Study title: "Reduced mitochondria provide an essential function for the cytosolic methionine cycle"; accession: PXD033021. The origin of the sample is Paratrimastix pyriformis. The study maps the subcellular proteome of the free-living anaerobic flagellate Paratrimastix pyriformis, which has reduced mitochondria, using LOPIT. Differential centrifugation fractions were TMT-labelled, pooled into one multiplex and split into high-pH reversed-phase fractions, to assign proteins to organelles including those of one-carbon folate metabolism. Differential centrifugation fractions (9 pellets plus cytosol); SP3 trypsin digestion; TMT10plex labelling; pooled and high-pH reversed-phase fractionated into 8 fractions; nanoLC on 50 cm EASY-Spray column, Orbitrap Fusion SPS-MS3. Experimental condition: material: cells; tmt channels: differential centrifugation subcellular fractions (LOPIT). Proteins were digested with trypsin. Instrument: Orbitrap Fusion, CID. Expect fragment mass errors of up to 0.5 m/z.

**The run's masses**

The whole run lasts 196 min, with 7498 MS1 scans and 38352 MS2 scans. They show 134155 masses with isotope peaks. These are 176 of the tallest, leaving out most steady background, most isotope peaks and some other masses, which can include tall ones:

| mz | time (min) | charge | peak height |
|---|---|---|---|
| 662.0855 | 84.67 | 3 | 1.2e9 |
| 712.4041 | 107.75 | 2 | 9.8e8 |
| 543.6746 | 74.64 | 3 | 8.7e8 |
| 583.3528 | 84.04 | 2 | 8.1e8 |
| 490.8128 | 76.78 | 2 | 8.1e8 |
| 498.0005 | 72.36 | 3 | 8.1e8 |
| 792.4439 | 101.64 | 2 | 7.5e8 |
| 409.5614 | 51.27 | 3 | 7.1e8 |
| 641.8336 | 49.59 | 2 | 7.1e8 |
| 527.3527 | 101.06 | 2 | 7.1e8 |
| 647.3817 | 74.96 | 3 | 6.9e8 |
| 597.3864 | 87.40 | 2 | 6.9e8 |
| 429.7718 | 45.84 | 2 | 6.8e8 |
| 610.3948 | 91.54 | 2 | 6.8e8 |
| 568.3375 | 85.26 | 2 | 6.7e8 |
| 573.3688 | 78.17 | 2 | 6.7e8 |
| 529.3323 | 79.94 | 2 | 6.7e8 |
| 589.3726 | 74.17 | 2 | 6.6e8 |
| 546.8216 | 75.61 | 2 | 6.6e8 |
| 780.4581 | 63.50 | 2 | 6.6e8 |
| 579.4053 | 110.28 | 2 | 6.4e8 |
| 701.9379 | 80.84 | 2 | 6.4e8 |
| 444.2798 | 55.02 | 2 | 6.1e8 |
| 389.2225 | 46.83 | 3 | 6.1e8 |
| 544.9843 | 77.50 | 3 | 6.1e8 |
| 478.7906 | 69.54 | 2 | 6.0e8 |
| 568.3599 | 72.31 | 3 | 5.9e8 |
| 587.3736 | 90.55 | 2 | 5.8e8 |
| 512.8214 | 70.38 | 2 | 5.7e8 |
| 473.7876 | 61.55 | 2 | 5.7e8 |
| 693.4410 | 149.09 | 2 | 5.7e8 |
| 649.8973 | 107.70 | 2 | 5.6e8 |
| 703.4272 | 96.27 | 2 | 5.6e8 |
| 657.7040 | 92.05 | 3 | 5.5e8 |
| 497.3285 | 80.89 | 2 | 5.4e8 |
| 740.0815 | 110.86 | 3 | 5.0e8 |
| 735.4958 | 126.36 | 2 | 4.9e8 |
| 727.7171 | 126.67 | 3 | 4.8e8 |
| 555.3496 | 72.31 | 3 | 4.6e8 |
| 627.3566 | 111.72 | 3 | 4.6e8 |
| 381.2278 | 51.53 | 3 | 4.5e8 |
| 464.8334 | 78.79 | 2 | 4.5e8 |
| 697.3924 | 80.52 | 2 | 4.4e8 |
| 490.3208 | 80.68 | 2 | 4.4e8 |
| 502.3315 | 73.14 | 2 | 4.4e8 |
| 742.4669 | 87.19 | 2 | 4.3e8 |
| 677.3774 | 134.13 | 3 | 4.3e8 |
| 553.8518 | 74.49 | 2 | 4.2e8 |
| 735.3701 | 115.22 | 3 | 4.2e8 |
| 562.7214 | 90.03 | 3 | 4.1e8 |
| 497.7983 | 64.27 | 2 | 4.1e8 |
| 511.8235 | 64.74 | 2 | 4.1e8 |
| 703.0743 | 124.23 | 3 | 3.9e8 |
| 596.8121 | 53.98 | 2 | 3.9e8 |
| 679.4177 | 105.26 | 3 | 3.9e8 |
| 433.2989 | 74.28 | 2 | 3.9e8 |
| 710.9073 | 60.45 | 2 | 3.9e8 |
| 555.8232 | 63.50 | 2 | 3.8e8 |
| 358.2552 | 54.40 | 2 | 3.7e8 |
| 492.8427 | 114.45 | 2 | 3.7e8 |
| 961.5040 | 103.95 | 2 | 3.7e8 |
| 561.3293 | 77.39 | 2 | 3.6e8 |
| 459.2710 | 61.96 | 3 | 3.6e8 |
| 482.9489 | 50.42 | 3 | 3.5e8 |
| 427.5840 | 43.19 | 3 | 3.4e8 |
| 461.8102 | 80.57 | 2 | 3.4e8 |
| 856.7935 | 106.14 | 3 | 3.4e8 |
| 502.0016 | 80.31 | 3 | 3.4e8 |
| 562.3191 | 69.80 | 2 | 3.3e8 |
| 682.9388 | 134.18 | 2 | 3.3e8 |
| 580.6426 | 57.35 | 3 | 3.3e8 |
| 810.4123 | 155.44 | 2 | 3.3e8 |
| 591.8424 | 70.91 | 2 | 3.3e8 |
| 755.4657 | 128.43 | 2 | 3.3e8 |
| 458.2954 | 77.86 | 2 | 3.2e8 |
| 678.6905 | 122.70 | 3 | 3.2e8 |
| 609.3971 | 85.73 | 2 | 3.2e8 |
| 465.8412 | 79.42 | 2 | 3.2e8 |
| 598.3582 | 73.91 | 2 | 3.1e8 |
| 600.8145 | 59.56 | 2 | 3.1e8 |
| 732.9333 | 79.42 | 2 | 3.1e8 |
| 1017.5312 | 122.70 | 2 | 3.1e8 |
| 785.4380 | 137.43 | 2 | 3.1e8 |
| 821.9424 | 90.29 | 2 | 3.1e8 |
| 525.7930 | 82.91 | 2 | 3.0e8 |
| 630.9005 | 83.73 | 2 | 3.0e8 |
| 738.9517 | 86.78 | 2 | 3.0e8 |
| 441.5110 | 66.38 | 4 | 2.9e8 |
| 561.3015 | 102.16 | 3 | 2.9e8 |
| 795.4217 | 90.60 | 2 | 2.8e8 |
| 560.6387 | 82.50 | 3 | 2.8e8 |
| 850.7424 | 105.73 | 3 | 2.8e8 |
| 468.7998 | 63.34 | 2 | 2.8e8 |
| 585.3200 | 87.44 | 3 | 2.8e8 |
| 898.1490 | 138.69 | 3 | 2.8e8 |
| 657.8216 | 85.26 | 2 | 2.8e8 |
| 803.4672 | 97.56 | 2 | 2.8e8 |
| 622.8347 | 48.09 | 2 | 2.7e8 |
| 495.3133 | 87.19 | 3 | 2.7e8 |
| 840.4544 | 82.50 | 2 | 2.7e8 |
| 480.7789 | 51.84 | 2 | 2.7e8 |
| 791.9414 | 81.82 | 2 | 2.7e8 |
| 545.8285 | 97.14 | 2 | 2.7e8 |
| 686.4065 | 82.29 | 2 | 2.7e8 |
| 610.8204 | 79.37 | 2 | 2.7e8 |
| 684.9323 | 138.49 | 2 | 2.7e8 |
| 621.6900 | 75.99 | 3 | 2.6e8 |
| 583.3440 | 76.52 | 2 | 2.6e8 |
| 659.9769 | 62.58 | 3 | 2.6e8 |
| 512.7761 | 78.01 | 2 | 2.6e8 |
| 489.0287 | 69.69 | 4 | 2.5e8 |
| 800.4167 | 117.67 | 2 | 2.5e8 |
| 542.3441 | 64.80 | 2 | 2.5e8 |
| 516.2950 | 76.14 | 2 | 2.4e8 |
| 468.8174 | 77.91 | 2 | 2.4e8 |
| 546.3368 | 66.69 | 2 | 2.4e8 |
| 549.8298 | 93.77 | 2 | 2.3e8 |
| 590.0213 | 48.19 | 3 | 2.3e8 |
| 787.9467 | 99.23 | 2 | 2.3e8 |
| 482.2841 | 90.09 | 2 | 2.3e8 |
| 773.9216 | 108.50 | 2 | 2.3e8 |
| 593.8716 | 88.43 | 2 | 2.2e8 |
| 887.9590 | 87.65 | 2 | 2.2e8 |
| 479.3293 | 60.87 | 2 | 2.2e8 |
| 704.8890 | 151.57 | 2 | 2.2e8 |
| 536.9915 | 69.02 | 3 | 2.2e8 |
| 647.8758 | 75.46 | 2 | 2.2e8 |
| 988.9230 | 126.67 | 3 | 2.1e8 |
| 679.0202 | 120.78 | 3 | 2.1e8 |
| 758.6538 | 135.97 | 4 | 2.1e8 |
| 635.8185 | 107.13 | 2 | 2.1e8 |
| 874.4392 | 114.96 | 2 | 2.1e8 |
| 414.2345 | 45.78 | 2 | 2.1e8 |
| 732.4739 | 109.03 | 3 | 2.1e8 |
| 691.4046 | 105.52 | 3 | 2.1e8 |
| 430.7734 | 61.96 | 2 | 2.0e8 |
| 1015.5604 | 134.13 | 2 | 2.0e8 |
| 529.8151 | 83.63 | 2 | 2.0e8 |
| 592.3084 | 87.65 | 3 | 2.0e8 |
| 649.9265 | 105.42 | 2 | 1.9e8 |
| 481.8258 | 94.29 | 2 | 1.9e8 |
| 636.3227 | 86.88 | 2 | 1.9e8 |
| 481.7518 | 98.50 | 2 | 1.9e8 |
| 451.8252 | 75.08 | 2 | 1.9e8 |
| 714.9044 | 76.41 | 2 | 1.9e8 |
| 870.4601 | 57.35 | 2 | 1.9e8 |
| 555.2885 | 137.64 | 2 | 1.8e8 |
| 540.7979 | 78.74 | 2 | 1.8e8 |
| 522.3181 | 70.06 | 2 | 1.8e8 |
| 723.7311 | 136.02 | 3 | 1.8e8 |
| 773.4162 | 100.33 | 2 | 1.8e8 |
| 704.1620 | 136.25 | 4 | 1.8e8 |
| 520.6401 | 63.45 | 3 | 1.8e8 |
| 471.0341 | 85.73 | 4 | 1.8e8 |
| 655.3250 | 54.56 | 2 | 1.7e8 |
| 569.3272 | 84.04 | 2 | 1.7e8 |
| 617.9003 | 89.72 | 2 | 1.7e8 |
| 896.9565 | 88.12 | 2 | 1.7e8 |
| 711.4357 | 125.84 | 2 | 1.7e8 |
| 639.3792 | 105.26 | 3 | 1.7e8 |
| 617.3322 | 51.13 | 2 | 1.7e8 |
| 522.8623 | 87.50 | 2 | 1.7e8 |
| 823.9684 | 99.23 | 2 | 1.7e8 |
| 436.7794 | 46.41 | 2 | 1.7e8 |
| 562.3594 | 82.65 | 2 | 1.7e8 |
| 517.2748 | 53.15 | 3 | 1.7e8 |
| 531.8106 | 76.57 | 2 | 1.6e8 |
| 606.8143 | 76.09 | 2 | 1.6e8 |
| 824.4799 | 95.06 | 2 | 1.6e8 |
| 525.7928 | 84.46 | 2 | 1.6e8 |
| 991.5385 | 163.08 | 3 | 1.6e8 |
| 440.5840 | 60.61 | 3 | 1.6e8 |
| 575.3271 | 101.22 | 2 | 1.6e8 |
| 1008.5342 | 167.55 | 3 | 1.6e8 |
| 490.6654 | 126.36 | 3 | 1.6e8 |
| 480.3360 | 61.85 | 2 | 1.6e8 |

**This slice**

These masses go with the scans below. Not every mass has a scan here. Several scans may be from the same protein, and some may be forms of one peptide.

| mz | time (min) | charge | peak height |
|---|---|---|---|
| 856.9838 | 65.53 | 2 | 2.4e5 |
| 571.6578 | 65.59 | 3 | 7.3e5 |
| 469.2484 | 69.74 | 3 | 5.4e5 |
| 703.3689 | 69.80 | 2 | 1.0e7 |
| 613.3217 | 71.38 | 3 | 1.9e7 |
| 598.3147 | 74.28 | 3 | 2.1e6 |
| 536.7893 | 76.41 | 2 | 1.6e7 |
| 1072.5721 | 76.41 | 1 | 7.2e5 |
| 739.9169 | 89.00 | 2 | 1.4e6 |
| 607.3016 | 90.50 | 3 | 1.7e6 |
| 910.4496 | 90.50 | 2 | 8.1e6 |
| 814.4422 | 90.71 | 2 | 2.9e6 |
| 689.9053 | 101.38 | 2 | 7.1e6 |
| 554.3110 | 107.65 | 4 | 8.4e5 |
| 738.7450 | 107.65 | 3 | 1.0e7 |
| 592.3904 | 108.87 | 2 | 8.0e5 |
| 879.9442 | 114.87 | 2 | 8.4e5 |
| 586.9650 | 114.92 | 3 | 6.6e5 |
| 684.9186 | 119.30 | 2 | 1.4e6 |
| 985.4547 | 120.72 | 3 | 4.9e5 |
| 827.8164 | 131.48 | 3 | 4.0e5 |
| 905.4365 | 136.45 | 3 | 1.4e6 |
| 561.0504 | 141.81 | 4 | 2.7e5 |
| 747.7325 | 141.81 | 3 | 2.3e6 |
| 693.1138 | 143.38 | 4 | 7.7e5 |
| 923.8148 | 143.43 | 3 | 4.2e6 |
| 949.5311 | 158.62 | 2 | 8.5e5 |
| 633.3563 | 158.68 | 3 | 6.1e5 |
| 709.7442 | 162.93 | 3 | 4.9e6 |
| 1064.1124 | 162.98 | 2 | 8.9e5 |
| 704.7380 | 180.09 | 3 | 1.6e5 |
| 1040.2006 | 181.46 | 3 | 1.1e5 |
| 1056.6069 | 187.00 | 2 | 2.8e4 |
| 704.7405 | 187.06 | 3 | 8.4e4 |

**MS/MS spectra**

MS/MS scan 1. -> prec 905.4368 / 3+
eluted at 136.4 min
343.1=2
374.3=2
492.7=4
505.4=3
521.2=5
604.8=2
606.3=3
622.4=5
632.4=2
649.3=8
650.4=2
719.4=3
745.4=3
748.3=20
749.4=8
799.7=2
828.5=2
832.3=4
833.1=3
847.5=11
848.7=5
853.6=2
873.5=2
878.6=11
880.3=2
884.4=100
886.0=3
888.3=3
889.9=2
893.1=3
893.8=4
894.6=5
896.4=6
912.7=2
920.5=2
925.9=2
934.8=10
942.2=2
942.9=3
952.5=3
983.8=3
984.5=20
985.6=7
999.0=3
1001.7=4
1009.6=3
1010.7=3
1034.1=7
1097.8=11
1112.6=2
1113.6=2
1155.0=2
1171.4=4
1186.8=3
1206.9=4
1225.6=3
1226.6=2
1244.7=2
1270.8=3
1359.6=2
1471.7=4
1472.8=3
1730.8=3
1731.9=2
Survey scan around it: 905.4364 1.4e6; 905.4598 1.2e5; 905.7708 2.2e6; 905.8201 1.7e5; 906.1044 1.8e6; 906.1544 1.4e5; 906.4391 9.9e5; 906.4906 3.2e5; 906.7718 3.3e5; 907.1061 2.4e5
Fragment ions: 343.1 (b1), 374.3 (y3), 492.7 (y8^2), 521.2 (y4), 606.3 (a4), 622.4 (y10^2), 649.3 (y5), 650.4 (y5 iso1), 745.4 (y12^2), 748.3 (y6), 749.4 (y6 iso1), 847.5 (y7), 848.7 (y7 iso1), 896.4 (b6), 934.8 (b14^2), 983.8 (b15^2), 984.5 (y8), 985.6 (y8 iso1), 1009.6 (b7), 1097.8 (b17^2), 1112.6 (y9), 1225.6 (b9), 1226.6 (b9 iso1), 1471.7 (b11), 1472.8 (b11 iso1), 1730.8 (b13), 1731.9 (b13 iso1)
What it could be: {"[TMT6plex]-ISM[Oxidation]GFDLSEMDMQHVVQFAQR": 0.99}

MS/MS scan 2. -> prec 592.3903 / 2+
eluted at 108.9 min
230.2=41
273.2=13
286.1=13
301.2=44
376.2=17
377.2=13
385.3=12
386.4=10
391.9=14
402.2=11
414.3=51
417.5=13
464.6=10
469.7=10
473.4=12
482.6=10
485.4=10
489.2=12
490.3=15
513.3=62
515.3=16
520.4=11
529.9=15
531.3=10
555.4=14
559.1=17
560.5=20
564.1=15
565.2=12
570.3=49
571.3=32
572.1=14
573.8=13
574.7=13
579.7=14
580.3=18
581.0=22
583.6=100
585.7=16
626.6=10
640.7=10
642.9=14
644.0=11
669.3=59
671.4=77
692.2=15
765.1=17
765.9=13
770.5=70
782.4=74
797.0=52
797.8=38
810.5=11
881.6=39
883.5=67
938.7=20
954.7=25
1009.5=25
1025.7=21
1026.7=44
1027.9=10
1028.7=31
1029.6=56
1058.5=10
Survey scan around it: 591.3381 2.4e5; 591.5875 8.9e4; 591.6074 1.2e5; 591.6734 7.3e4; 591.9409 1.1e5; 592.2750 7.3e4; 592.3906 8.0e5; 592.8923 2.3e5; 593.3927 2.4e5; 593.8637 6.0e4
Fragment ions: 273.2 (a1), 286.1 (y3-NH3), 301.2 (b1), 402.2 (y4), 414.3 (b2), 485.4 (a3), 513.3 (b3), 515.3 (y5), 570.3 (b4), 583.6 (prec-H2O^2), 669.3 (b5), 671.4 (y7), 770.5 (y8), 782.4 (b6), 881.6 (b7), 883.5 (y9), 938.7 (b8), 1009.5 (b9)
What it could be: {"[TMT6plex]-ALVGVLVGAR": 0.99}

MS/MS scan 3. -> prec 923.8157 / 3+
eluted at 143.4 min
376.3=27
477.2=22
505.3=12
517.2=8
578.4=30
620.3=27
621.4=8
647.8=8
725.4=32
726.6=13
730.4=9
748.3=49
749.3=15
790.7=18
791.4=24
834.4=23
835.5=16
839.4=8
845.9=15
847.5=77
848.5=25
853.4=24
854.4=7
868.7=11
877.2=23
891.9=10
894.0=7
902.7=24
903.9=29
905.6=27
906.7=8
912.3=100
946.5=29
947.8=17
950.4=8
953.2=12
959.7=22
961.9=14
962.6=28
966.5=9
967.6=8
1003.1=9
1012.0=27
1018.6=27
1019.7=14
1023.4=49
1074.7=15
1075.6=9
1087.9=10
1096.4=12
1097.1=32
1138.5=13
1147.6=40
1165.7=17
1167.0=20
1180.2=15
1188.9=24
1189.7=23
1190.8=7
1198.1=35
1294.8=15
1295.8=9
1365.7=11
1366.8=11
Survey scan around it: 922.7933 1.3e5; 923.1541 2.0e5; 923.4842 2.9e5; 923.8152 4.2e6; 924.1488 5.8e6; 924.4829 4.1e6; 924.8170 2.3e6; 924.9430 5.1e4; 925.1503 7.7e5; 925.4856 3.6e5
Fragment ions: 376.3 (y1), 505.3 (y2), 517.2 (b3), 620.3 (y3), 621.4 (y3 iso1), 647.8 (b10^2), 730.4 (y4-H2O), 748.3 (y4), 749.3 (y4 iso1), 791.4 (b13^2), 834.4 (b6), 835.5 (b6 iso1), 839.4 (b14-H2O^2), 847.5 (y5), 877.2 (b15^2), 905.6 (b7), 906.7 (b7 iso1), 912.3 (b16^2), 946.5 (y6), 953.2 (b17-H2O^2), 959.7 (y16-H2O^2), 1012.0 (b18^2), 1018.6 (b8), 1019.7 (b8 iso1), 1074.7 (y8), 1147.6 (b9-H2O), 1165.7 (b9), 1189.7 (y9), 1190.8 (y9 iso1), 1294.8 (b10), 1295.8 (b10 iso1), 1365.7 (b11), 1366.8 (b11 iso1)
What it could be: {"[TMT6plex]-ESAFGIALFEANTDGAVVQDEK[TMT6plex]": 0.99}

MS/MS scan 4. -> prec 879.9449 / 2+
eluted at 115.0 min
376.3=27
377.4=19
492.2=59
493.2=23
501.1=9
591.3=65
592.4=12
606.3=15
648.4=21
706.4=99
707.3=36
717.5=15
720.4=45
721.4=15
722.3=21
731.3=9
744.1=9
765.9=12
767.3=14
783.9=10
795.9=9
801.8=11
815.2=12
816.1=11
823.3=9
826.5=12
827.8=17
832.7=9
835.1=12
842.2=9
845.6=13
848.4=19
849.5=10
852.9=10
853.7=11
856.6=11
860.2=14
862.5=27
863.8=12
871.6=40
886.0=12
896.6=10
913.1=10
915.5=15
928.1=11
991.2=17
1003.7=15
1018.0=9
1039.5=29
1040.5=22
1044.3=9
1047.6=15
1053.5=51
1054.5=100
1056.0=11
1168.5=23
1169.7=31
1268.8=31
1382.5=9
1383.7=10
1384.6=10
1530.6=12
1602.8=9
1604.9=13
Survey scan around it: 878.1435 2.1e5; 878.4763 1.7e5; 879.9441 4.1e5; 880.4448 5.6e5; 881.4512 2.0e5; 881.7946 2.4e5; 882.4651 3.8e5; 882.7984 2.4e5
Fragment ions: 376.3 (y1), 492.2 (b2), 493.2 (b2 iso1), 591.3 (b3), 592.4 (b3 iso1), 606.3 (y3), 706.4 (b4), 707.3 (b4 iso1), 720.4 (y4), 721.4 (y4 iso1), 1039.5 (b7), 1040.5 (b7 iso1), 1053.5 (y7), 1168.5 (y8), 1382.5 (y10), 1383.7 (b10), 1384.6 (b10 iso1)
What it could be: {"[TMT6plex]-FDVN[Deamidated]SMDNMVK[TMT6plex]": 0.99}

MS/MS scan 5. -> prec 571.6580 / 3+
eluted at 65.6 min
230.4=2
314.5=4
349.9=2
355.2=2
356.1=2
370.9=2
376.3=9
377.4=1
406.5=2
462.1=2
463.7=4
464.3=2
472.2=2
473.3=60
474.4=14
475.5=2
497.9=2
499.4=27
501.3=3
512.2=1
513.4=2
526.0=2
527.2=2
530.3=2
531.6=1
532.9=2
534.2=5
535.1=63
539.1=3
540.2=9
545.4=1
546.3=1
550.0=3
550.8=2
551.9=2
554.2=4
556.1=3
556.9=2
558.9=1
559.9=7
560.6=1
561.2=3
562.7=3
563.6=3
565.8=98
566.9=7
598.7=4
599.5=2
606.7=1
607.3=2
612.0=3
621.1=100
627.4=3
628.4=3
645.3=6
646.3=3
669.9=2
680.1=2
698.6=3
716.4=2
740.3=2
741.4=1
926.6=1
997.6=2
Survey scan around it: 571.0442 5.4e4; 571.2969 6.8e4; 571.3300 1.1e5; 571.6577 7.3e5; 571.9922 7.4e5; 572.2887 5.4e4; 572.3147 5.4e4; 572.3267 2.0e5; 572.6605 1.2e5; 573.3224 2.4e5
Fragment ions: 376.3 (y1), 377.4 (y1 iso1), 406.5 (b7^2), 473.3 (y2), 474.4 (y2 iso1), 499.4 (b9^2), 501.3 (b3), 535.1 (b10^2), 565.8 (prec-H2O^3), 621.1 (b12^2), 627.4 (y4-H2O), 645.3 (y4), 646.3 (y4 iso1)
What it could be: {"[TMT6plex]-AAEAPAADAAATPK[TMT6plex]": 0.99}

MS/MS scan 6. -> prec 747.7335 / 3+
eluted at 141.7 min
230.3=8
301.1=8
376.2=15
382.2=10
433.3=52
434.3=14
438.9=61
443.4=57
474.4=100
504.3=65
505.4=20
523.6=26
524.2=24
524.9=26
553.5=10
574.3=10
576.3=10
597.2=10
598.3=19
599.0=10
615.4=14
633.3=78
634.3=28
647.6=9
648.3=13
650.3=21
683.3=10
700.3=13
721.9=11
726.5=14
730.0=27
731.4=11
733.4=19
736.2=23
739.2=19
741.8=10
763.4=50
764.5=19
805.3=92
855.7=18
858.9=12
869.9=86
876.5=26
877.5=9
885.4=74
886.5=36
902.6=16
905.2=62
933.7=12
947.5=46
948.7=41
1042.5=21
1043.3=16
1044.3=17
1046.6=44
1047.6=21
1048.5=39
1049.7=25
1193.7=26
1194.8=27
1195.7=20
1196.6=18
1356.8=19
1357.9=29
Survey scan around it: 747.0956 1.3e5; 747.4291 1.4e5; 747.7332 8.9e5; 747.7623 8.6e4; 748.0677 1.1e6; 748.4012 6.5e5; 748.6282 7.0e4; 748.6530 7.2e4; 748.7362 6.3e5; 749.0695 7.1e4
Fragment ions: 376.2 (y1), 433.3 (y2), 438.9 (b6^2), 443.4 (y6^2), 474.4 (b7^2), 504.3 (y3), 505.4 (y3 iso1), 524.9 (y7^2), 597.2 (b9^2), 598.3 (y8^2), 633.3 (y4), 634.3 (y4 iso1), 650.3 (b4), 683.3 (y10^2), 741.8 (prec-H2O^3), 763.4 (b5), 764.5 (b5 iso1), 805.3 (b12^2), 869.9 (b13^2), 876.5 (b6), 877.5 (b6 iso1), 885.4 (y6), 886.5 (y6 iso1), 905.2 (b14^2), 933.7 (b15^2), 947.5 (b7), 1046.6 (b8), 1047.6 (b8 iso1), 1048.5 (y7), 1193.7 (b9), 1356.8 (b10)
What it could be: {"[TMT6plex]-TMGMIIAVFYHDEAGK[TMT6plex]": 0.99}

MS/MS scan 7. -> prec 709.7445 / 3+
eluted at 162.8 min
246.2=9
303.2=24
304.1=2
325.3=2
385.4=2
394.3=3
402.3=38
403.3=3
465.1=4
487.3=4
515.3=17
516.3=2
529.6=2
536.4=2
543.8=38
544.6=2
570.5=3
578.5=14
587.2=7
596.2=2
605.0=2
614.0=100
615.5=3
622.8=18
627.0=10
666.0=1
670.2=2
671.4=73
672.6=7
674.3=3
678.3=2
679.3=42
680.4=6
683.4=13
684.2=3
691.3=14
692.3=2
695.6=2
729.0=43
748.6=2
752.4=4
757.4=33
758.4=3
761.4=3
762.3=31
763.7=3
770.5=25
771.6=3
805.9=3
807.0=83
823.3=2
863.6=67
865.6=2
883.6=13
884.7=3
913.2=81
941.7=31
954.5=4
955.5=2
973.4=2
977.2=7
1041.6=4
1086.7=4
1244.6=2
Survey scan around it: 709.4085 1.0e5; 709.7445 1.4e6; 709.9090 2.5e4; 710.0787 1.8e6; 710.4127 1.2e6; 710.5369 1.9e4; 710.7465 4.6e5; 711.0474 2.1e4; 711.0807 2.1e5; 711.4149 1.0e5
Relative to scan 2, this peptide measures about 943.45 Da heavier. Recurring here: that scan's y4, y5, y7, y8 and y9. Moved by the same mass: scan 2's b1 to 1244.6 (b10 here).
Fragment ions: 246.2 (y2 or b2^2), 303.2 (y3), 402.3 (y4), 403.3 (y4 iso1), 515.3 (y5), 516.3 (y5 iso1), 543.8 (b8^2), 587.2 (b9^2), 614.0 (b10-H2O^2), 622.8 (b10^2), 671.4 (y7), 672.6 (y7 iso1), 679.3 (b11^2), 683.4 (y14^2), 691.3 (b4), 692.3 (b4 iso1), 729.0 (b12^2), 752.4 (y8-H2O), 757.4 (b13^2), 762.3 (b5), 770.5 (y8), 771.6 (y8 iso1), 807.0 (b14^2), 863.6 (b15^2), 883.6 (y9), 884.7 (y9 iso1), 913.2 (b16^2), 941.7 (b17^2), 954.5 (y10), 973.4 (b7), 977.2 (b18^2), 1041.6 (y11), 1086.7 (b8), 1244.6 (b10)
What it could be: {"[TMT6plex]-M[Oxidation]NTVAPNLSALVGVLVGAR": 0.99}

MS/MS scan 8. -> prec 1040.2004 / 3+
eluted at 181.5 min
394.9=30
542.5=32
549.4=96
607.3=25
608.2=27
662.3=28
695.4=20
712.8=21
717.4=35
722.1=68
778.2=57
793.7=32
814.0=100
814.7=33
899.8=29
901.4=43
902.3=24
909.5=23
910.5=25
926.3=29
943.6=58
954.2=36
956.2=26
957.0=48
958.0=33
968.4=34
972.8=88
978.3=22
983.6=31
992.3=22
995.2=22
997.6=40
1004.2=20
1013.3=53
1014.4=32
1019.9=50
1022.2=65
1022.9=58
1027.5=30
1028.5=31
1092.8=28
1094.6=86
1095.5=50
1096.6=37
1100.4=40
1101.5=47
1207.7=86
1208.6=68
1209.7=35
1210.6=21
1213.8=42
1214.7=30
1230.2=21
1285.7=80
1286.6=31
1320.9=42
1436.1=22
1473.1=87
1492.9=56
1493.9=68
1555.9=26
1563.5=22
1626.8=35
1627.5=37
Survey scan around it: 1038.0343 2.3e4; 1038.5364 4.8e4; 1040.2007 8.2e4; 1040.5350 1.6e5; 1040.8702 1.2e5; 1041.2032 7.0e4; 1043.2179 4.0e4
Fragment ions: 549.4 (y4), 662.3 (y5), 717.4 (b4), 793.7 (y6), 814.0 (b13^2), 899.8 (b15^2), 901.4 (b6), 902.3 (b6 iso1), 972.8 (b7), 1004.2 (b17-H2O^2), 1013.3 (b17^2), 1094.6 (y9), 1095.5 (y9 iso1), 1207.7 (y10), 1208.6 (y10 iso1), 1213.8 (b9), 1214.7 (b9 iso1), 1285.7 (b22^2), 1320.9 (y11), 1473.1 (b25^2), 1492.9 (y13), 1555.9 (b12), 1626.8 (b13)
What it could be: {"[TMT6plex]-M[Oxidation]PENALAQINDLAN[Deamidated]GILGEDMINFLR": 0.75}

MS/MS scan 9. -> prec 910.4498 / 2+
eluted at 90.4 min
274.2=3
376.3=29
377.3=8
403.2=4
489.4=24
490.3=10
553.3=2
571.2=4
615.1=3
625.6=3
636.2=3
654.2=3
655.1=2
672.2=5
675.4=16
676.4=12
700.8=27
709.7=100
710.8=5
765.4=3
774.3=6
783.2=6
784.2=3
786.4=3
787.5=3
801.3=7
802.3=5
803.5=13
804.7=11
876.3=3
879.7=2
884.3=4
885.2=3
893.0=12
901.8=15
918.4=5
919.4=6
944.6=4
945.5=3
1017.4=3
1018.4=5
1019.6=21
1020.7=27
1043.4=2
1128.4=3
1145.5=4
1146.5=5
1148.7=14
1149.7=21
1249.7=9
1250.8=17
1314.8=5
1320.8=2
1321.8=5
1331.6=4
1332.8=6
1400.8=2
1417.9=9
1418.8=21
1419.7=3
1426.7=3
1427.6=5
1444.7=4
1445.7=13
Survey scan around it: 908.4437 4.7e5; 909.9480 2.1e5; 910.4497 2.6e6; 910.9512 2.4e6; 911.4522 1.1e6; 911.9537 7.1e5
Fragment ions: 274.2 (b3), 376.3 (y1), 377.3 (y1 iso1), 403.2 (b4), 489.4 (y2), 490.3 (y2 iso1), 553.3 (b6-H2O), 571.2 (b6), 654.2 (b7-H2O), 672.2 (b7), 675.4 (y3), 709.7 (y10^2), 783.2 (b8-H2O), 784.2 (b8-H2O iso1), 786.4 (y4-NH3), 801.3 (b8), 802.3 (b8 iso1), 803.5 (y4), 901.8 (prec-H2O^2), 918.4 (y5), 1017.4 (b10), 1019.6 (y6), 1128.4 (b11-NH3), 1145.5 (b11), 1148.7 (y7), 1249.7 (y8), 1320.8 (y9), 1331.6 (b12), 1400.8 (y10-NH3), 1417.9 (y10), 1426.7 (b13-H2O), 1427.6 (b13-NH3), 1444.7 (b13)
What it could be: {"TGDEPATETDQWLK[TMT6plex]": 0.99}

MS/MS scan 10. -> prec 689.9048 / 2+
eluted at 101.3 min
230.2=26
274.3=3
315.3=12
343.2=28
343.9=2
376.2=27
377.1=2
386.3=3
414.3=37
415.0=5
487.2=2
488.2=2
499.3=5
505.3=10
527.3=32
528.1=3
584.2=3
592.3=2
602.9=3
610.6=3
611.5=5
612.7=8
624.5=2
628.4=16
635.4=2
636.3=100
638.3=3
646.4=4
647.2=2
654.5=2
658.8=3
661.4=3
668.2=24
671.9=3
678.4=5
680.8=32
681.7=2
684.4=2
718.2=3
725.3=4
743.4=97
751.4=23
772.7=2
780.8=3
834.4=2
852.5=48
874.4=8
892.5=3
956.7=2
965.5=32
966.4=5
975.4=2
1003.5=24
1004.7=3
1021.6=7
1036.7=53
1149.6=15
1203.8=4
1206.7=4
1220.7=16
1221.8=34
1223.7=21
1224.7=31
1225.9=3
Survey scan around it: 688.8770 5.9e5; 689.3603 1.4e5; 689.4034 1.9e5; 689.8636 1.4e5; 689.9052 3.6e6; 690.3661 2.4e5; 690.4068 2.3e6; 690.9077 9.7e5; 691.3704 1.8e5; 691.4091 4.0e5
Fragment ions: 315.3 (a1), 343.2 (b1), 376.2 (y1), 377.1 (y1 iso1), 386.3 (a2), 414.3 (b2), 487.2 (y2-H2O), 499.3 (a3), 505.3 (y2), 527.3 (b3), 528.1 (b3 iso1), 628.4 (b4), 636.3 (y3), 680.8 (prec-H2O^2), 725.3 (b5-H2O), 743.4 (b5), 751.4 (y4), 834.4 (y5-H2O), 852.5 (y5), 874.4 (b6), 965.5 (y6), 966.4 (y6 iso1), 1003.5 (b7), 1004.7 (b7 iso1), 1036.7 (y7)
What it could be: {"[TMT6plex]-LALTDMEK[TMT6plex]": 0.99}

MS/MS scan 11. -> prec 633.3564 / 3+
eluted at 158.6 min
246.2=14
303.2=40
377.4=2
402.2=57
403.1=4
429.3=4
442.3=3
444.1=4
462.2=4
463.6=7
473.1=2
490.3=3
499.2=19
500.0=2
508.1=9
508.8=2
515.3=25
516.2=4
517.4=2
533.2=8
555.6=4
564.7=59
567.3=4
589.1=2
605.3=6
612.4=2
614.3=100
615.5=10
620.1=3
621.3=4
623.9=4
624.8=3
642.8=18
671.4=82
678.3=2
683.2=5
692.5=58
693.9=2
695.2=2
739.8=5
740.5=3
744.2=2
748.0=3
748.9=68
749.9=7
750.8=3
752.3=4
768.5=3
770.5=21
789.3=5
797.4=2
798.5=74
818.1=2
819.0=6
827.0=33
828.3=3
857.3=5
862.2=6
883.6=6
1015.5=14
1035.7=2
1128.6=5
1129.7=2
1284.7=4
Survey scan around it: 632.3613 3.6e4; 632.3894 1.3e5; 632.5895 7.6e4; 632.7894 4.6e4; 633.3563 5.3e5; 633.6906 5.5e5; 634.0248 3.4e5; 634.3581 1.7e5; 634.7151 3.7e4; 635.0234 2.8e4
Relative to scan 7, this peptide measures about 229.16 Da lighter. Shared peaks include that scan's y3, y4, y7, y8 and y9. Shifted by that mass, divided by the ion's charge: scan 7's b4 to 462.2, b5 to 533.2, b10 to 1015.5, b10^2 to 508.1, b11^2 to 564.7.
Fragment ions: 246.2 (y2), 303.2 (y3), 402.2 (y4), 403.1 (y4 iso1), 442.3 (y9^2), 462.2 (b4), 499.2 (b10-H2O^2), 508.1 (b10^2), 515.3 (y5 or b5-H2O), 533.2 (b5), 564.7 (b11^2), 605.3 (b12-H2O^2), 614.3 (b12^2 or y6), 642.8 (b13^2), 671.4 (y7), 692.5 (b14^2), 748.9 (b15^2), 768.5 (y16^2), 770.5 (y8), 798.5 (b16^2), 819.0 (y17^2), 827.0 (b17^2), 883.6 (y9), 1015.5 (b10), 1128.6 (b11), 1129.7 (b11 iso1), 1284.7 (b13)
What it could be: {"M[Oxidation]NTVAPNLSALVGVLVGAR": 0.99}

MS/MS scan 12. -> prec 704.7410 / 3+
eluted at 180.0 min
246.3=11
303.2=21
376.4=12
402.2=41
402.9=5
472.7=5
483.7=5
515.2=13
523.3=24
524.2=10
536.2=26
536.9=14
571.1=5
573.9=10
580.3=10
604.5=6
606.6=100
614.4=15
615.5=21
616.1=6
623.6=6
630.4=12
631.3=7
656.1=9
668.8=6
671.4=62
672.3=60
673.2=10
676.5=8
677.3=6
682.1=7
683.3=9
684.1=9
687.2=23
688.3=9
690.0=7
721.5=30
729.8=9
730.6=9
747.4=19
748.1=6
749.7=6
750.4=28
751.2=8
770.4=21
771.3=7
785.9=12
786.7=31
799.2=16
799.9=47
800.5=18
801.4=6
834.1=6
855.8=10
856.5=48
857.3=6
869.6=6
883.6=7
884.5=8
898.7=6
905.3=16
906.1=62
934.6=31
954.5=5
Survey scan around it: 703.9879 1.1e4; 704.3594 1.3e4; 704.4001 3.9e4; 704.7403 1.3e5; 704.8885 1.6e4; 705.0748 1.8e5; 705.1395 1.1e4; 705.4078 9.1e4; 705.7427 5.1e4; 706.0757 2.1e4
Relative to scan 7, the neutral mass is about 15.01 Da lighter. Shared peaks include scan 7's y3, y4, y5, y7, y8, y9, y10 and y14^2. Shifted by that mass, divided by the ion's charge: scan 7's b4 to 676.5, b5 to 747.4, b10^2 to 615.5, b12^2 to 721.5, b13^2 to 750.4.
Fragment ions: 303.2 (y3), 402.2 (y4), 515.2 (y5), 580.3 (b9^2), 606.6 (b10-H2O^2), 614.4 (y6), 615.5 (b10^2), 671.4 (y7), 676.5 (b4), 683.3 (y14^2), 721.5 (b12^2), 747.4 (b5), 750.4 (b13^2), 770.4 (y8), 771.3 (y8 iso1), 799.9 (b14^2), 883.6 (y9), 954.5 (y10)
What it could be: {"[TMT6plex]-MN[Deamidated]TVAPNLSALVGVLVGAR": 0.90}

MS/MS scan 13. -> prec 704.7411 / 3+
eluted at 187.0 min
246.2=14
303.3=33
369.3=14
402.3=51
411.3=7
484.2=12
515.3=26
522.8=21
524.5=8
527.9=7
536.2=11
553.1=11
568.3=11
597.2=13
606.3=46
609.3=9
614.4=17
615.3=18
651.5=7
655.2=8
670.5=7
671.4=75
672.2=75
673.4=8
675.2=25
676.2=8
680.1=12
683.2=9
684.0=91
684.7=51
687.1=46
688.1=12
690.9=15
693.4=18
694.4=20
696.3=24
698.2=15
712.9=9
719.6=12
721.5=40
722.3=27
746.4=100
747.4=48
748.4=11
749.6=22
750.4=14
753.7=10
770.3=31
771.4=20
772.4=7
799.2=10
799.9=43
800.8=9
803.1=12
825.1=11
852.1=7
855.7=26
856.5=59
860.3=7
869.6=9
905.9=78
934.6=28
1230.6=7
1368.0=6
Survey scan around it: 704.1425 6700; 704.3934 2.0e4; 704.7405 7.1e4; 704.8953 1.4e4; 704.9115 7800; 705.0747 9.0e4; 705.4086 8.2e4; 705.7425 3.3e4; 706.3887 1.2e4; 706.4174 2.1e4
The same precursor as scan 12, but 7 min later. A modification may sit on another residue here, which would move the fragments between the two sites. Shared peaks include scan 12's b12^2, b14^2, y3, y4, y5, y6, y7 and y8.
Fragment ions: 246.2 (y2), 303.3 (y3), 402.3 (y4), 515.3 (y5), 606.3 (b10-H2O^2), 614.4 (y6), 615.3 (b10^2), 671.4 (y7), 675.2 (b4 or y14-H2O^2), 684.0 (y14^2), 719.6 (y15^2), 721.5 (b12^2), 746.4 (b5), 747.4 (b5 iso1), 770.3 (y8), 771.4 (y8 iso1), 799.9 (b14^2), 905.9 (b16^2)
What it could be: {"[TMT6plex]-MNTVAPN[Deamidated]LSALVGVLVGAR": 0.90}

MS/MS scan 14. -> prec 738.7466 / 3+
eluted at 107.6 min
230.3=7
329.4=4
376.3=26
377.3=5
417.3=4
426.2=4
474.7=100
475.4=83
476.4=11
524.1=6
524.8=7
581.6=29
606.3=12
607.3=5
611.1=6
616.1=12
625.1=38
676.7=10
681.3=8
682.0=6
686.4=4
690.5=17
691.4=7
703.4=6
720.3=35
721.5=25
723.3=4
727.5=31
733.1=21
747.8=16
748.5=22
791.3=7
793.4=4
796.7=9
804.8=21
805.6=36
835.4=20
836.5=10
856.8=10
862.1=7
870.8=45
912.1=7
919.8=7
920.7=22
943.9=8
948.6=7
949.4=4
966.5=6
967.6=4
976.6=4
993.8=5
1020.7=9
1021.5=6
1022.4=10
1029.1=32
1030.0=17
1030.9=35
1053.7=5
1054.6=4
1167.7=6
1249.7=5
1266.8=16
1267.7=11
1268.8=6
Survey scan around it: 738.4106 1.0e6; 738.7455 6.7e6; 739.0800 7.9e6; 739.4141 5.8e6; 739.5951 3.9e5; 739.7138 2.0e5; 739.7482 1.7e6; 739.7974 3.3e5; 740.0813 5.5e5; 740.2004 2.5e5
Compared with scan 4, this peptide measures about 455.34 Da heavier. Shared peaks include that scan's y1, y3, y4 and y7.
Fragment ions: 329.4 (b1), 376.3 (y1), 377.3 (y1 iso1), 417.3 (b3^2), 474.7 (b4^2 or y6-H2O^2), 475.4 (y2), 476.4 (y2 iso1), 581.6 (b6^2), 606.3 (y3), 607.3 (y3 iso1), 616.1 (b7-H2O^2), 625.1 (b7^2), 686.4 (b2), 690.5 (b8^2), 703.4 (y4-NH3), 720.3 (y4), 733.1 (prec-H2O^3), 747.8 (b9^2), 804.8 (b10^2), 805.6 (a3), 835.4 (y5), 836.5 (y5 iso1), 870.8 (b11^2), 943.9 (y12^2), 948.6 (b4), 949.4 (b4 iso1), 966.5 (y6), 967.6 (y6 iso1), 1053.7 (y7), 1167.7 (y8), 1266.8 (y9), 1267.7 (y9 iso1)
What it could be: {"[TMT6plex]-VK[TMT6plex]FDVNSMDNMVK[TMT6plex]": 0.99}

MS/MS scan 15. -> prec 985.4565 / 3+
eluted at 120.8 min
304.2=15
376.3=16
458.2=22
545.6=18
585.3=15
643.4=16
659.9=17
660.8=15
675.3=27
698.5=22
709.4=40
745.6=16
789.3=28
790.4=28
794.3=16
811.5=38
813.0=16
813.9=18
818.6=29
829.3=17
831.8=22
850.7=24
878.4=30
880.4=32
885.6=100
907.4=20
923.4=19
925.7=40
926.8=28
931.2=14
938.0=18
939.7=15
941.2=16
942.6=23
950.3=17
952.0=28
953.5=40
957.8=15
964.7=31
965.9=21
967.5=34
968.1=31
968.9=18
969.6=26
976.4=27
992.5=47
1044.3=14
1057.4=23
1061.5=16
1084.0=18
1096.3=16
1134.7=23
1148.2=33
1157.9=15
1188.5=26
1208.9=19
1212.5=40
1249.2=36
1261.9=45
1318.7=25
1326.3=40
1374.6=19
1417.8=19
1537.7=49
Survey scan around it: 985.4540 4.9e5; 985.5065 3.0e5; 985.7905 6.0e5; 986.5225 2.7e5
Fragment ions: 304.2 (y2), 458.2 (b2), 643.4 (y5-NH3), 709.4 (b11^2), 789.3 (y6), 878.4 (b6), 992.5 (b7), 1057.4 (y8), 1061.5 (a8), 1148.2 (b18^2), 1188.5 (y9), 1212.5 (b19^2), 1249.2 (y21^2), 1261.9 (b20^2), 1318.7 (b10), 1326.3 (b21^2), 1374.6 (y11), 1417.8 (b11), 1537.7 (y12)
What it could be: {"[TMT6plex]-IDSFGENPTQVYGEMMHEQVEER": 0.99}

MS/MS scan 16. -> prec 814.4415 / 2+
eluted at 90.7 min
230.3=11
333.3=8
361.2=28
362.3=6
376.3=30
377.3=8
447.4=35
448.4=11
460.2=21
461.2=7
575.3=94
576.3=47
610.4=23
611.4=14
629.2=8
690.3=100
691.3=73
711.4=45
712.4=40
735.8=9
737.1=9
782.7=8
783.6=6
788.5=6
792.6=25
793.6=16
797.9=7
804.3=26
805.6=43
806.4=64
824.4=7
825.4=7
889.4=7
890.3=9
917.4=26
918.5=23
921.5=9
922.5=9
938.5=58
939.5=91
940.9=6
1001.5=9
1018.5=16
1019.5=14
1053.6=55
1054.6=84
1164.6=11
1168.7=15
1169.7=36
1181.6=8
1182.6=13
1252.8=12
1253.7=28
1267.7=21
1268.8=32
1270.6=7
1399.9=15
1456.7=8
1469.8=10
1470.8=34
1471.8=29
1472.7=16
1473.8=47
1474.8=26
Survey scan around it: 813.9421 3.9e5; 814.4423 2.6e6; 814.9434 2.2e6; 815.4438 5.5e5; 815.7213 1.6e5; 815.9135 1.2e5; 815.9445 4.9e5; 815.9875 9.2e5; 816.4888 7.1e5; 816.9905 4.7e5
Fragment ions: 333.3 (a1), 361.2 (b1), 362.3 (b1 iso1), 376.3 (y1), 377.3 (y1 iso1), 447.4 (y2), 448.4 (y2 iso1), 460.2 (b2), 461.2 (b2 iso1), 575.3 (b3), 576.3 (b3 iso1), 610.4 (y3), 690.3 (b4), 711.4 (y4), 804.3 (b5), 805.6 (prec-H2O^2), 806.4 (prec-NH3^2), 824.4 (y5), 889.4 (a6), 917.4 (b6), 921.5 (y6-NH3), 938.5 (y6), 1001.5 (b7-NH3), 1018.5 (b7), 1053.6 (y7), 1164.6 (b8-NH3), 1168.7 (y8), 1181.6 (b8), 1267.7 (y9)
What it could be: {"[TMT6plex]-MVDDNITYAK[TMT6plex]": 0.99}

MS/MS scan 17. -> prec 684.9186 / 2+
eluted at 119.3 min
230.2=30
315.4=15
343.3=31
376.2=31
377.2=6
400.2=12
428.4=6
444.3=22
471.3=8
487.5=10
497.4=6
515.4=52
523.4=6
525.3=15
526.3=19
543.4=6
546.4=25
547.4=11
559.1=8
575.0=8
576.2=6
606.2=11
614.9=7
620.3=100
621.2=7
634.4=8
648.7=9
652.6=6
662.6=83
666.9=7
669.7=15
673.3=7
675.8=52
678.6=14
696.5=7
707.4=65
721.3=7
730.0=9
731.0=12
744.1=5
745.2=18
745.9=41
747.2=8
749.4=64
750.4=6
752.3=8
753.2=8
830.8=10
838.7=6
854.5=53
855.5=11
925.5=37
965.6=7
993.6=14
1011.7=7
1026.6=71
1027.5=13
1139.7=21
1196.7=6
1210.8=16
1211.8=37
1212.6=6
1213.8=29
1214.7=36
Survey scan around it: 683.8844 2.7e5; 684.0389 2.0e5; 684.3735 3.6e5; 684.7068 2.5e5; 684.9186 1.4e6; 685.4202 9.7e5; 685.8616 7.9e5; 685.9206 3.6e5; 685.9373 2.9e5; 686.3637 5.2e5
Fragment ions: 315.4 (a1), 343.3 (b1), 376.2 (y1), 377.2 (y1 iso1), 444.3 (b2), 487.5 (a3), 497.4 (b3-H2O), 515.4 (b3), 523.4 (y2), 620.3 (y3), 621.2 (y3 iso1), 634.4 (a4), 675.8 (prec-H2O^2), 707.4 (y4), 749.4 (b5), 750.4 (b5 iso1), 854.5 (y5), 855.5 (y5 iso1), 925.5 (y6), 965.6 (a7), 993.6 (b7), 1026.6 (y7), 1027.5 (y7 iso1)
What it could be: {"[TMT6plex]-LTAFSPFK[TMT6plex]": 0.99}

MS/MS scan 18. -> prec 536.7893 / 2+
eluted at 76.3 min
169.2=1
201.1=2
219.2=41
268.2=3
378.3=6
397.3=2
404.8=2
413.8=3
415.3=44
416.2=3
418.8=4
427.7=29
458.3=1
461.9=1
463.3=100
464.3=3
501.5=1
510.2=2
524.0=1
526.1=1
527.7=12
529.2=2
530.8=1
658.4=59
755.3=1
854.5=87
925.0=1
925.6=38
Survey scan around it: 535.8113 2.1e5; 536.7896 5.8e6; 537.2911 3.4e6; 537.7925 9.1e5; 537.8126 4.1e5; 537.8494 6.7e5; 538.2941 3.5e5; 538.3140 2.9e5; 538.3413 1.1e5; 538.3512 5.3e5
Fragment ions: 201.1 (y2-H2O), 219.2 (y2), 397.3 (y4-H2O), 415.3 (y4), 416.2 (y4 iso1), 458.3 (b2), 527.7 (prec-H2O^2), 658.4 (b4), 854.5 (b6), 925.6 (b7)
What it could be: {"[TMT6plex]-VEAEPVAE": 0.99}

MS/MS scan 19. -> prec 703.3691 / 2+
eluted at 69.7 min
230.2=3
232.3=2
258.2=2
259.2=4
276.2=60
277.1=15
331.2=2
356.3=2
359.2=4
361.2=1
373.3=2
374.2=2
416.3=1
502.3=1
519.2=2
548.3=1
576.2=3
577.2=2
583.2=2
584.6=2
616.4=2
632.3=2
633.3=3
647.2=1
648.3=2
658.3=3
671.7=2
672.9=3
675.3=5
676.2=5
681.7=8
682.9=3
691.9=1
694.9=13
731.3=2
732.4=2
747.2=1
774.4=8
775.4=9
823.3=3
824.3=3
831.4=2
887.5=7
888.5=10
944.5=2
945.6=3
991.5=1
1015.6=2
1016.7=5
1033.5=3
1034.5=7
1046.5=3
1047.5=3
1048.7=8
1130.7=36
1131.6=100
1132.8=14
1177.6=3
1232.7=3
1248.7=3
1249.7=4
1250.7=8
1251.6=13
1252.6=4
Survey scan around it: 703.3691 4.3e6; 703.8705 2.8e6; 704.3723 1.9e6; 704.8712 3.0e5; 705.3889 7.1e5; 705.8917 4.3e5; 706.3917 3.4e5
Fragment ions: 259.2 (y2-NH3), 276.2 (y2), 331.2 (a1), 359.2 (b1), 519.2 (y5), 576.2 (b3), 632.3 (y6), 675.3 (b4), 731.3 (y7), 774.4 (b5), 887.5 (b6), 944.5 (b7), 1015.6 (b8), 1130.7 (b9)
What it could be: {"[TMT6plex]-EGC[Carbamidomethyl]VVLGADTR": 0.99}

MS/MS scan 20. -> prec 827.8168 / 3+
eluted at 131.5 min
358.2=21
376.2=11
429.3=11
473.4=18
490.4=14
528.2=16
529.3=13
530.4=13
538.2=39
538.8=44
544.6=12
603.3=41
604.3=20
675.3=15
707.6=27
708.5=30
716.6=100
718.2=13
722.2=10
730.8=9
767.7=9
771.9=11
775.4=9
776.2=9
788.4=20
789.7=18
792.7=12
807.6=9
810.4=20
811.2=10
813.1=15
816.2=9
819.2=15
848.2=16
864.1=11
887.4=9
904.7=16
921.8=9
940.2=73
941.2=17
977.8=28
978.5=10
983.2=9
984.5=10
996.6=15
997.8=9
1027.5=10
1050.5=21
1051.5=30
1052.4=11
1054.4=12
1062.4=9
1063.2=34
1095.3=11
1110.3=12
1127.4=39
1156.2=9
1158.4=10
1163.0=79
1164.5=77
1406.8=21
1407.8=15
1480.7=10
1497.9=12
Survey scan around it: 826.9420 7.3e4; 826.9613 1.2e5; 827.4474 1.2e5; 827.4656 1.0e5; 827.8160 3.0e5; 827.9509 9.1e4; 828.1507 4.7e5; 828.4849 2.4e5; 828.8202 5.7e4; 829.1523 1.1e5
Fragment ions: 358.2 (b1 or y1-H2O), 376.2 (y1), 429.3 (b2), 490.4 (y2), 528.2 (b3), 538.8 (y5^2), 603.3 (y3), 604.3 (y3 iso1), 675.3 (b4), 716.6 (y8^2), 718.2 (y4), 788.4 (b5), 940.2 (b12^2), 977.8 (y12^2), 996.6 (b13^2), 1027.5 (y13^2), 1050.5 (b7), 1406.8 (b10), 1407.8 (b10 iso1)
What it could be: {"[TMT6plex]-QAVFLFDQLDK[TMT6plex]DINK[TMT6plex]": 0.99}

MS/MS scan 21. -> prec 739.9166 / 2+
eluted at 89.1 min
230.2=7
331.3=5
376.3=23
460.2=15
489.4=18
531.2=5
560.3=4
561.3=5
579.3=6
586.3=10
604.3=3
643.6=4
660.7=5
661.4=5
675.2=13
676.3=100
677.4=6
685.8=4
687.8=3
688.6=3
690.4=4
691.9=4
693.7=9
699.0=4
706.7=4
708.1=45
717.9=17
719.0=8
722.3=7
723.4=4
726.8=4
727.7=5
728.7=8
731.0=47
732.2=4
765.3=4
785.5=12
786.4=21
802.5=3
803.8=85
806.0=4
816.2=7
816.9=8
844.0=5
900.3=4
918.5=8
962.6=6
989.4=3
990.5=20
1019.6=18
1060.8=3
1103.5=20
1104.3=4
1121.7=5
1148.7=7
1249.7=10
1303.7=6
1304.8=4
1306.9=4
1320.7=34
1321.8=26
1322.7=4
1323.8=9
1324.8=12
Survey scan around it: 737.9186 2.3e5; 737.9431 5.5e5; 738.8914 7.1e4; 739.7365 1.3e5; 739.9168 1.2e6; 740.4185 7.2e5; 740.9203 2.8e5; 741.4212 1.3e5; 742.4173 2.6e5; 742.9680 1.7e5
Relative to scan 9, the neutral mass is about 341.07 Da lighter. Recurring here: that scan's y1, y2, y3, y5, y6 and y7. Shifted by that mass: scan 9's b7 to 331.3 (b1 here), b8 to 460.2 (b2 here), b10 to 676.3 (b4 here), b12 to 990.5 (b6 here), b13 to 1103.5 (b7 here).
Fragment ions: 331.3 (b1), 376.3 (y1), 460.2 (b2), 489.4 (y2), 561.3 (b3), 675.2 (y3), 676.3 (b4), 677.4 (b4 iso1), 731.0 (prec-H2O^2), 785.5 (y4-H2O), 786.4 (y4-NH3 or b5-H2O), 918.5 (y5), 990.5 (b6), 1019.6 (y6), 1103.5 (b7), 1148.7 (y7)
What it could be: {"[TMT6plex]-TETDQWLK[TMT6plex]": 0.99}

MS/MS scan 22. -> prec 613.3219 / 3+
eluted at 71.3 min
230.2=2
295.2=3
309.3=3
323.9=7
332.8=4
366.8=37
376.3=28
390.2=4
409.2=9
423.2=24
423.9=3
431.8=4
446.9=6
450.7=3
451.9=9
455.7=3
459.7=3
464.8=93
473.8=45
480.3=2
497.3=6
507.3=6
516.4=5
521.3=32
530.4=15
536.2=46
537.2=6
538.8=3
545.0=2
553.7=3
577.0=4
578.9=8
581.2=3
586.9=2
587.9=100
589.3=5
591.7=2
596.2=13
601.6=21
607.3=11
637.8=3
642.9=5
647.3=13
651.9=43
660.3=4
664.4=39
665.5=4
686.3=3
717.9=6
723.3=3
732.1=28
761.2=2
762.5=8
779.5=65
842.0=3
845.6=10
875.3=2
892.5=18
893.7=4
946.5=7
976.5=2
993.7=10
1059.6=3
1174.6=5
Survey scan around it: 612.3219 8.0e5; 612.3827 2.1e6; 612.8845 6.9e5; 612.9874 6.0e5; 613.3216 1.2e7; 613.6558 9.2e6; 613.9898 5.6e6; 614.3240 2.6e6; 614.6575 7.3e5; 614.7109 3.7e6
Fragment ions: 309.3 (b3^2), 332.8 (y3^2), 366.8 (b4^2), 376.3 (y1), 390.2 (y4^2), 423.2 (b5^2), 446.9 (y5^2), 464.8 (b6-H2O^2), 473.8 (b6^2), 480.3 (b2), 497.3 (y6^2), 521.3 (b7-H2O^2), 530.4 (b7^2), 536.2 (y2), 537.2 (y2 iso1), 553.7 (y7^2), 578.9 (b8-H2O^2), 587.9 (b8^2), 589.3 (a3), 607.3 (prec-H2O^3), 647.3 (y3-NH3), 651.9 (b9^2), 664.4 (y3), 665.5 (y3 iso1), 732.1 (b10^2), 762.5 (y4-NH3), 779.5 (y4), 845.6 (b5), 892.5 (y5), 946.5 (b6), 993.7 (y6), 1059.6 (b7), 1174.6 (b8)
What it could be: {"[TMT6plex]-YSHDLTLDQC[Carbamidomethyl]K[TMT6plex]": 0.99}

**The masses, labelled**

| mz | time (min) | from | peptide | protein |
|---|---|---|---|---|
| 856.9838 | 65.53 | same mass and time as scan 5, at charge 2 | [TMT6plex]-AAEAPAADAAATPK[TMT6plex] | Nucleolar protein 56 (A0ABQ8UBD6) |
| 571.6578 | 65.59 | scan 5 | [TMT6plex]-AAEAPAADAAATPK[TMT6plex] | Nucleolar protein 56 (A0ABQ8UBD6) |
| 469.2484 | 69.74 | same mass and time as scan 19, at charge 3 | [TMT6plex]-EGC[Carbamidomethyl]VVLGADTR | Proteasome subunit beta type-7 (A0ABQ8V282) |
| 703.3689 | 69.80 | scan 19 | [TMT6plex]-EGC[Carbamidomethyl]VVLGADTR | Proteasome subunit beta type-7 (A0ABQ8V282) |
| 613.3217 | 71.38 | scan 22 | [TMT6plex]-YSHDLTLDQC[Carbamidomethyl]K[TMT6plex] | Proteasome subunit beta type-7 (A0ABQ8V282) |
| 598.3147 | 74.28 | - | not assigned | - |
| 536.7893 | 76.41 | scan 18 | [TMT6plex]-VEAEPVAE | Nucleolar protein 56 (A0ABQ8UBD6) |
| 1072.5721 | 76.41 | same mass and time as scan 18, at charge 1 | [TMT6plex]-VEAEPVAE | Nucleolar protein 56 (A0ABQ8UBD6) |
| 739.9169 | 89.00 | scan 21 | [TMT6plex]-TETDQWLK[TMT6plex] | Translocon-associated protein TRAP alpha subunit (A0ABQ8UK14) |
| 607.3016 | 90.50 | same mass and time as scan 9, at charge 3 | TGDEPATETDQWLK[TMT6plex] | Translocon-associated protein TRAP alpha subunit (A0ABQ8UK14) |
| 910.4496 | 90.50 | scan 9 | TGDEPATETDQWLK[TMT6plex] | Translocon-associated protein TRAP alpha subunit (A0ABQ8UK14) |
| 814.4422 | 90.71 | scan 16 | [TMT6plex]-MVDDNITYAK[TMT6plex] | Nucleolar protein 56 (A0ABQ8UBD6) |
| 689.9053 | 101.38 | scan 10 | [TMT6plex]-LALTDMEK[TMT6plex] | Nucleolar protein 56 (A0ABQ8UBD6) |
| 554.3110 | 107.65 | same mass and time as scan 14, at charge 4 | [TMT6plex]-VK[TMT6plex]FDVNSMDNMVK[TMT6plex] | Nucleolar protein 56 (A0ABQ8UBD6) |
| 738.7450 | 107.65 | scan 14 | [TMT6plex]-VK[TMT6plex]FDVNSMDNMVK[TMT6plex] | Nucleolar protein 56 (A0ABQ8UBD6) |
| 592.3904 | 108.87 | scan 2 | [TMT6plex]-ALVGVLVGAR | Nucleolar protein 56 (A0ABQ8UBD6) |
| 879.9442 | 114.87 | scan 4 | [TMT6plex]-FDVN[Deamidated]SMDNMVK[TMT6plex] | Nucleolar protein 56 (A0ABQ8UBD6) |
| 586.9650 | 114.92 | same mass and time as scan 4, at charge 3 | [TMT6plex]-FDVN[Deamidated]SMDNMVK[TMT6plex] | Nucleolar protein 56 (A0ABQ8UBD6) |
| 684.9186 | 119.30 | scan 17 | [TMT6plex]-LTAFSPFK[TMT6plex] | Nucleolar protein 56 (A0ABQ8UBD6) |
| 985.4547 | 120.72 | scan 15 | [TMT6plex]-IDSFGENPTQVYGEMMHEQVEER | Nucleolar protein 56 (A0ABQ8UBD6) |
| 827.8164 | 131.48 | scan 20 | [TMT6plex]-QAVFLFDQLDK[TMT6plex]DINK[TMT6plex] | Nucleolar protein 56 (A0ABQ8UBD6) |
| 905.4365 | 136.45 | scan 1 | [TMT6plex]-ISM[Oxidation]GFDLSEMDMQHVVQFAQR | Nucleolar protein 56 (A0ABQ8UBD6) |
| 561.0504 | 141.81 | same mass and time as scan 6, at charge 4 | [TMT6plex]-TMGMIIAVFYHDEAGK[TMT6plex] | Translocon-associated protein TRAP alpha subunit (A0ABQ8UK14) |
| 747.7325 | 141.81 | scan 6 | [TMT6plex]-TMGMIIAVFYHDEAGK[TMT6plex] | Translocon-associated protein TRAP alpha subunit (A0ABQ8UK14) |
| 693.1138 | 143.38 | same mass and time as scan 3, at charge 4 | [TMT6plex]-ESAFGIALFEANTDGAVVQDEK[TMT6plex] | Nucleolar protein 56 (A0ABQ8UBD6) |
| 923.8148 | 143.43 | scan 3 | [TMT6plex]-ESAFGIALFEANTDGAVVQDEK[TMT6plex] | Nucleolar protein 56 (A0ABQ8UBD6) |
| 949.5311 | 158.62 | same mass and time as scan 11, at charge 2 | M[Oxidation]NTVAPNLSALVGVLVGAR | Nucleolar protein 56 (A0ABQ8UBD6) |
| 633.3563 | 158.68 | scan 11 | M[Oxidation]NTVAPNLSALVGVLVGAR | Nucleolar protein 56 (A0ABQ8UBD6) |
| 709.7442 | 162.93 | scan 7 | [TMT6plex]-M[Oxidation]NTVAPNLSALVGVLVGAR | Nucleolar protein 56 (A0ABQ8UBD6) |
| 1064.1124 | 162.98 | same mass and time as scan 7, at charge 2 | [TMT6plex]-M[Oxidation]NTVAPNLSALVGVLVGAR | Nucleolar protein 56 (A0ABQ8UBD6) |
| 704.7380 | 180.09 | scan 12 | [TMT6plex]-MN[Deamidated]TVAPNLSALVGVLVGAR | Nucleolar protein 56 (A0ABQ8UBD6) |
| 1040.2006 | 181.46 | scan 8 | [TMT6plex]-M[Oxidation]PENALAQINDLAN[Deamidated]GILGEDMINFLR (uncertain) | Nucleolar protein 56 (A0ABQ8UBD6), if the peptide is right |
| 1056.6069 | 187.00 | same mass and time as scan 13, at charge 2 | [TMT6plex]-MNTVAPN[Deamidated]LSALVGVLVGAR | Nucleolar protein 56 (A0ABQ8UBD6) |
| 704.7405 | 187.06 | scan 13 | [TMT6plex]-MNTVAPN[Deamidated]LSALVGVLVGAR | Nucleolar protein 56 (A0ABQ8UBD6) |

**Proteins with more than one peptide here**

- Scans 1, 2, 3, 4, 5, 7, 10, 11, 12, 13, 14, 15, 16, 17, 18 and 20: 13 peptides of Nucleolar protein 56 (PAPYR_10545, A0ABQ8UBD6). These scans cover residues 825-846, 860-867, 951-958, 972-999, 1018-1027, 1065-1085, 1104-1122, 1197-1219, 1251-1264 and 1315-1322 of its 1322 residues. Scan 8 may belong here too.
- Scans 6, 9 and 21: 3 peptides of Translocon-associated protein TRAP alpha subunit (PAPYR_4285, A0ABQ8UK14). These scans cover residues 123-138 and 199-212 of its 238 residues.
- Scans 19 and 22: 2 peptides of Proteasome subunit beta type-7 (PAPYR_456, A0ABQ8V282). These scans cover residues 79-89 and 212-222 of its 317 residues.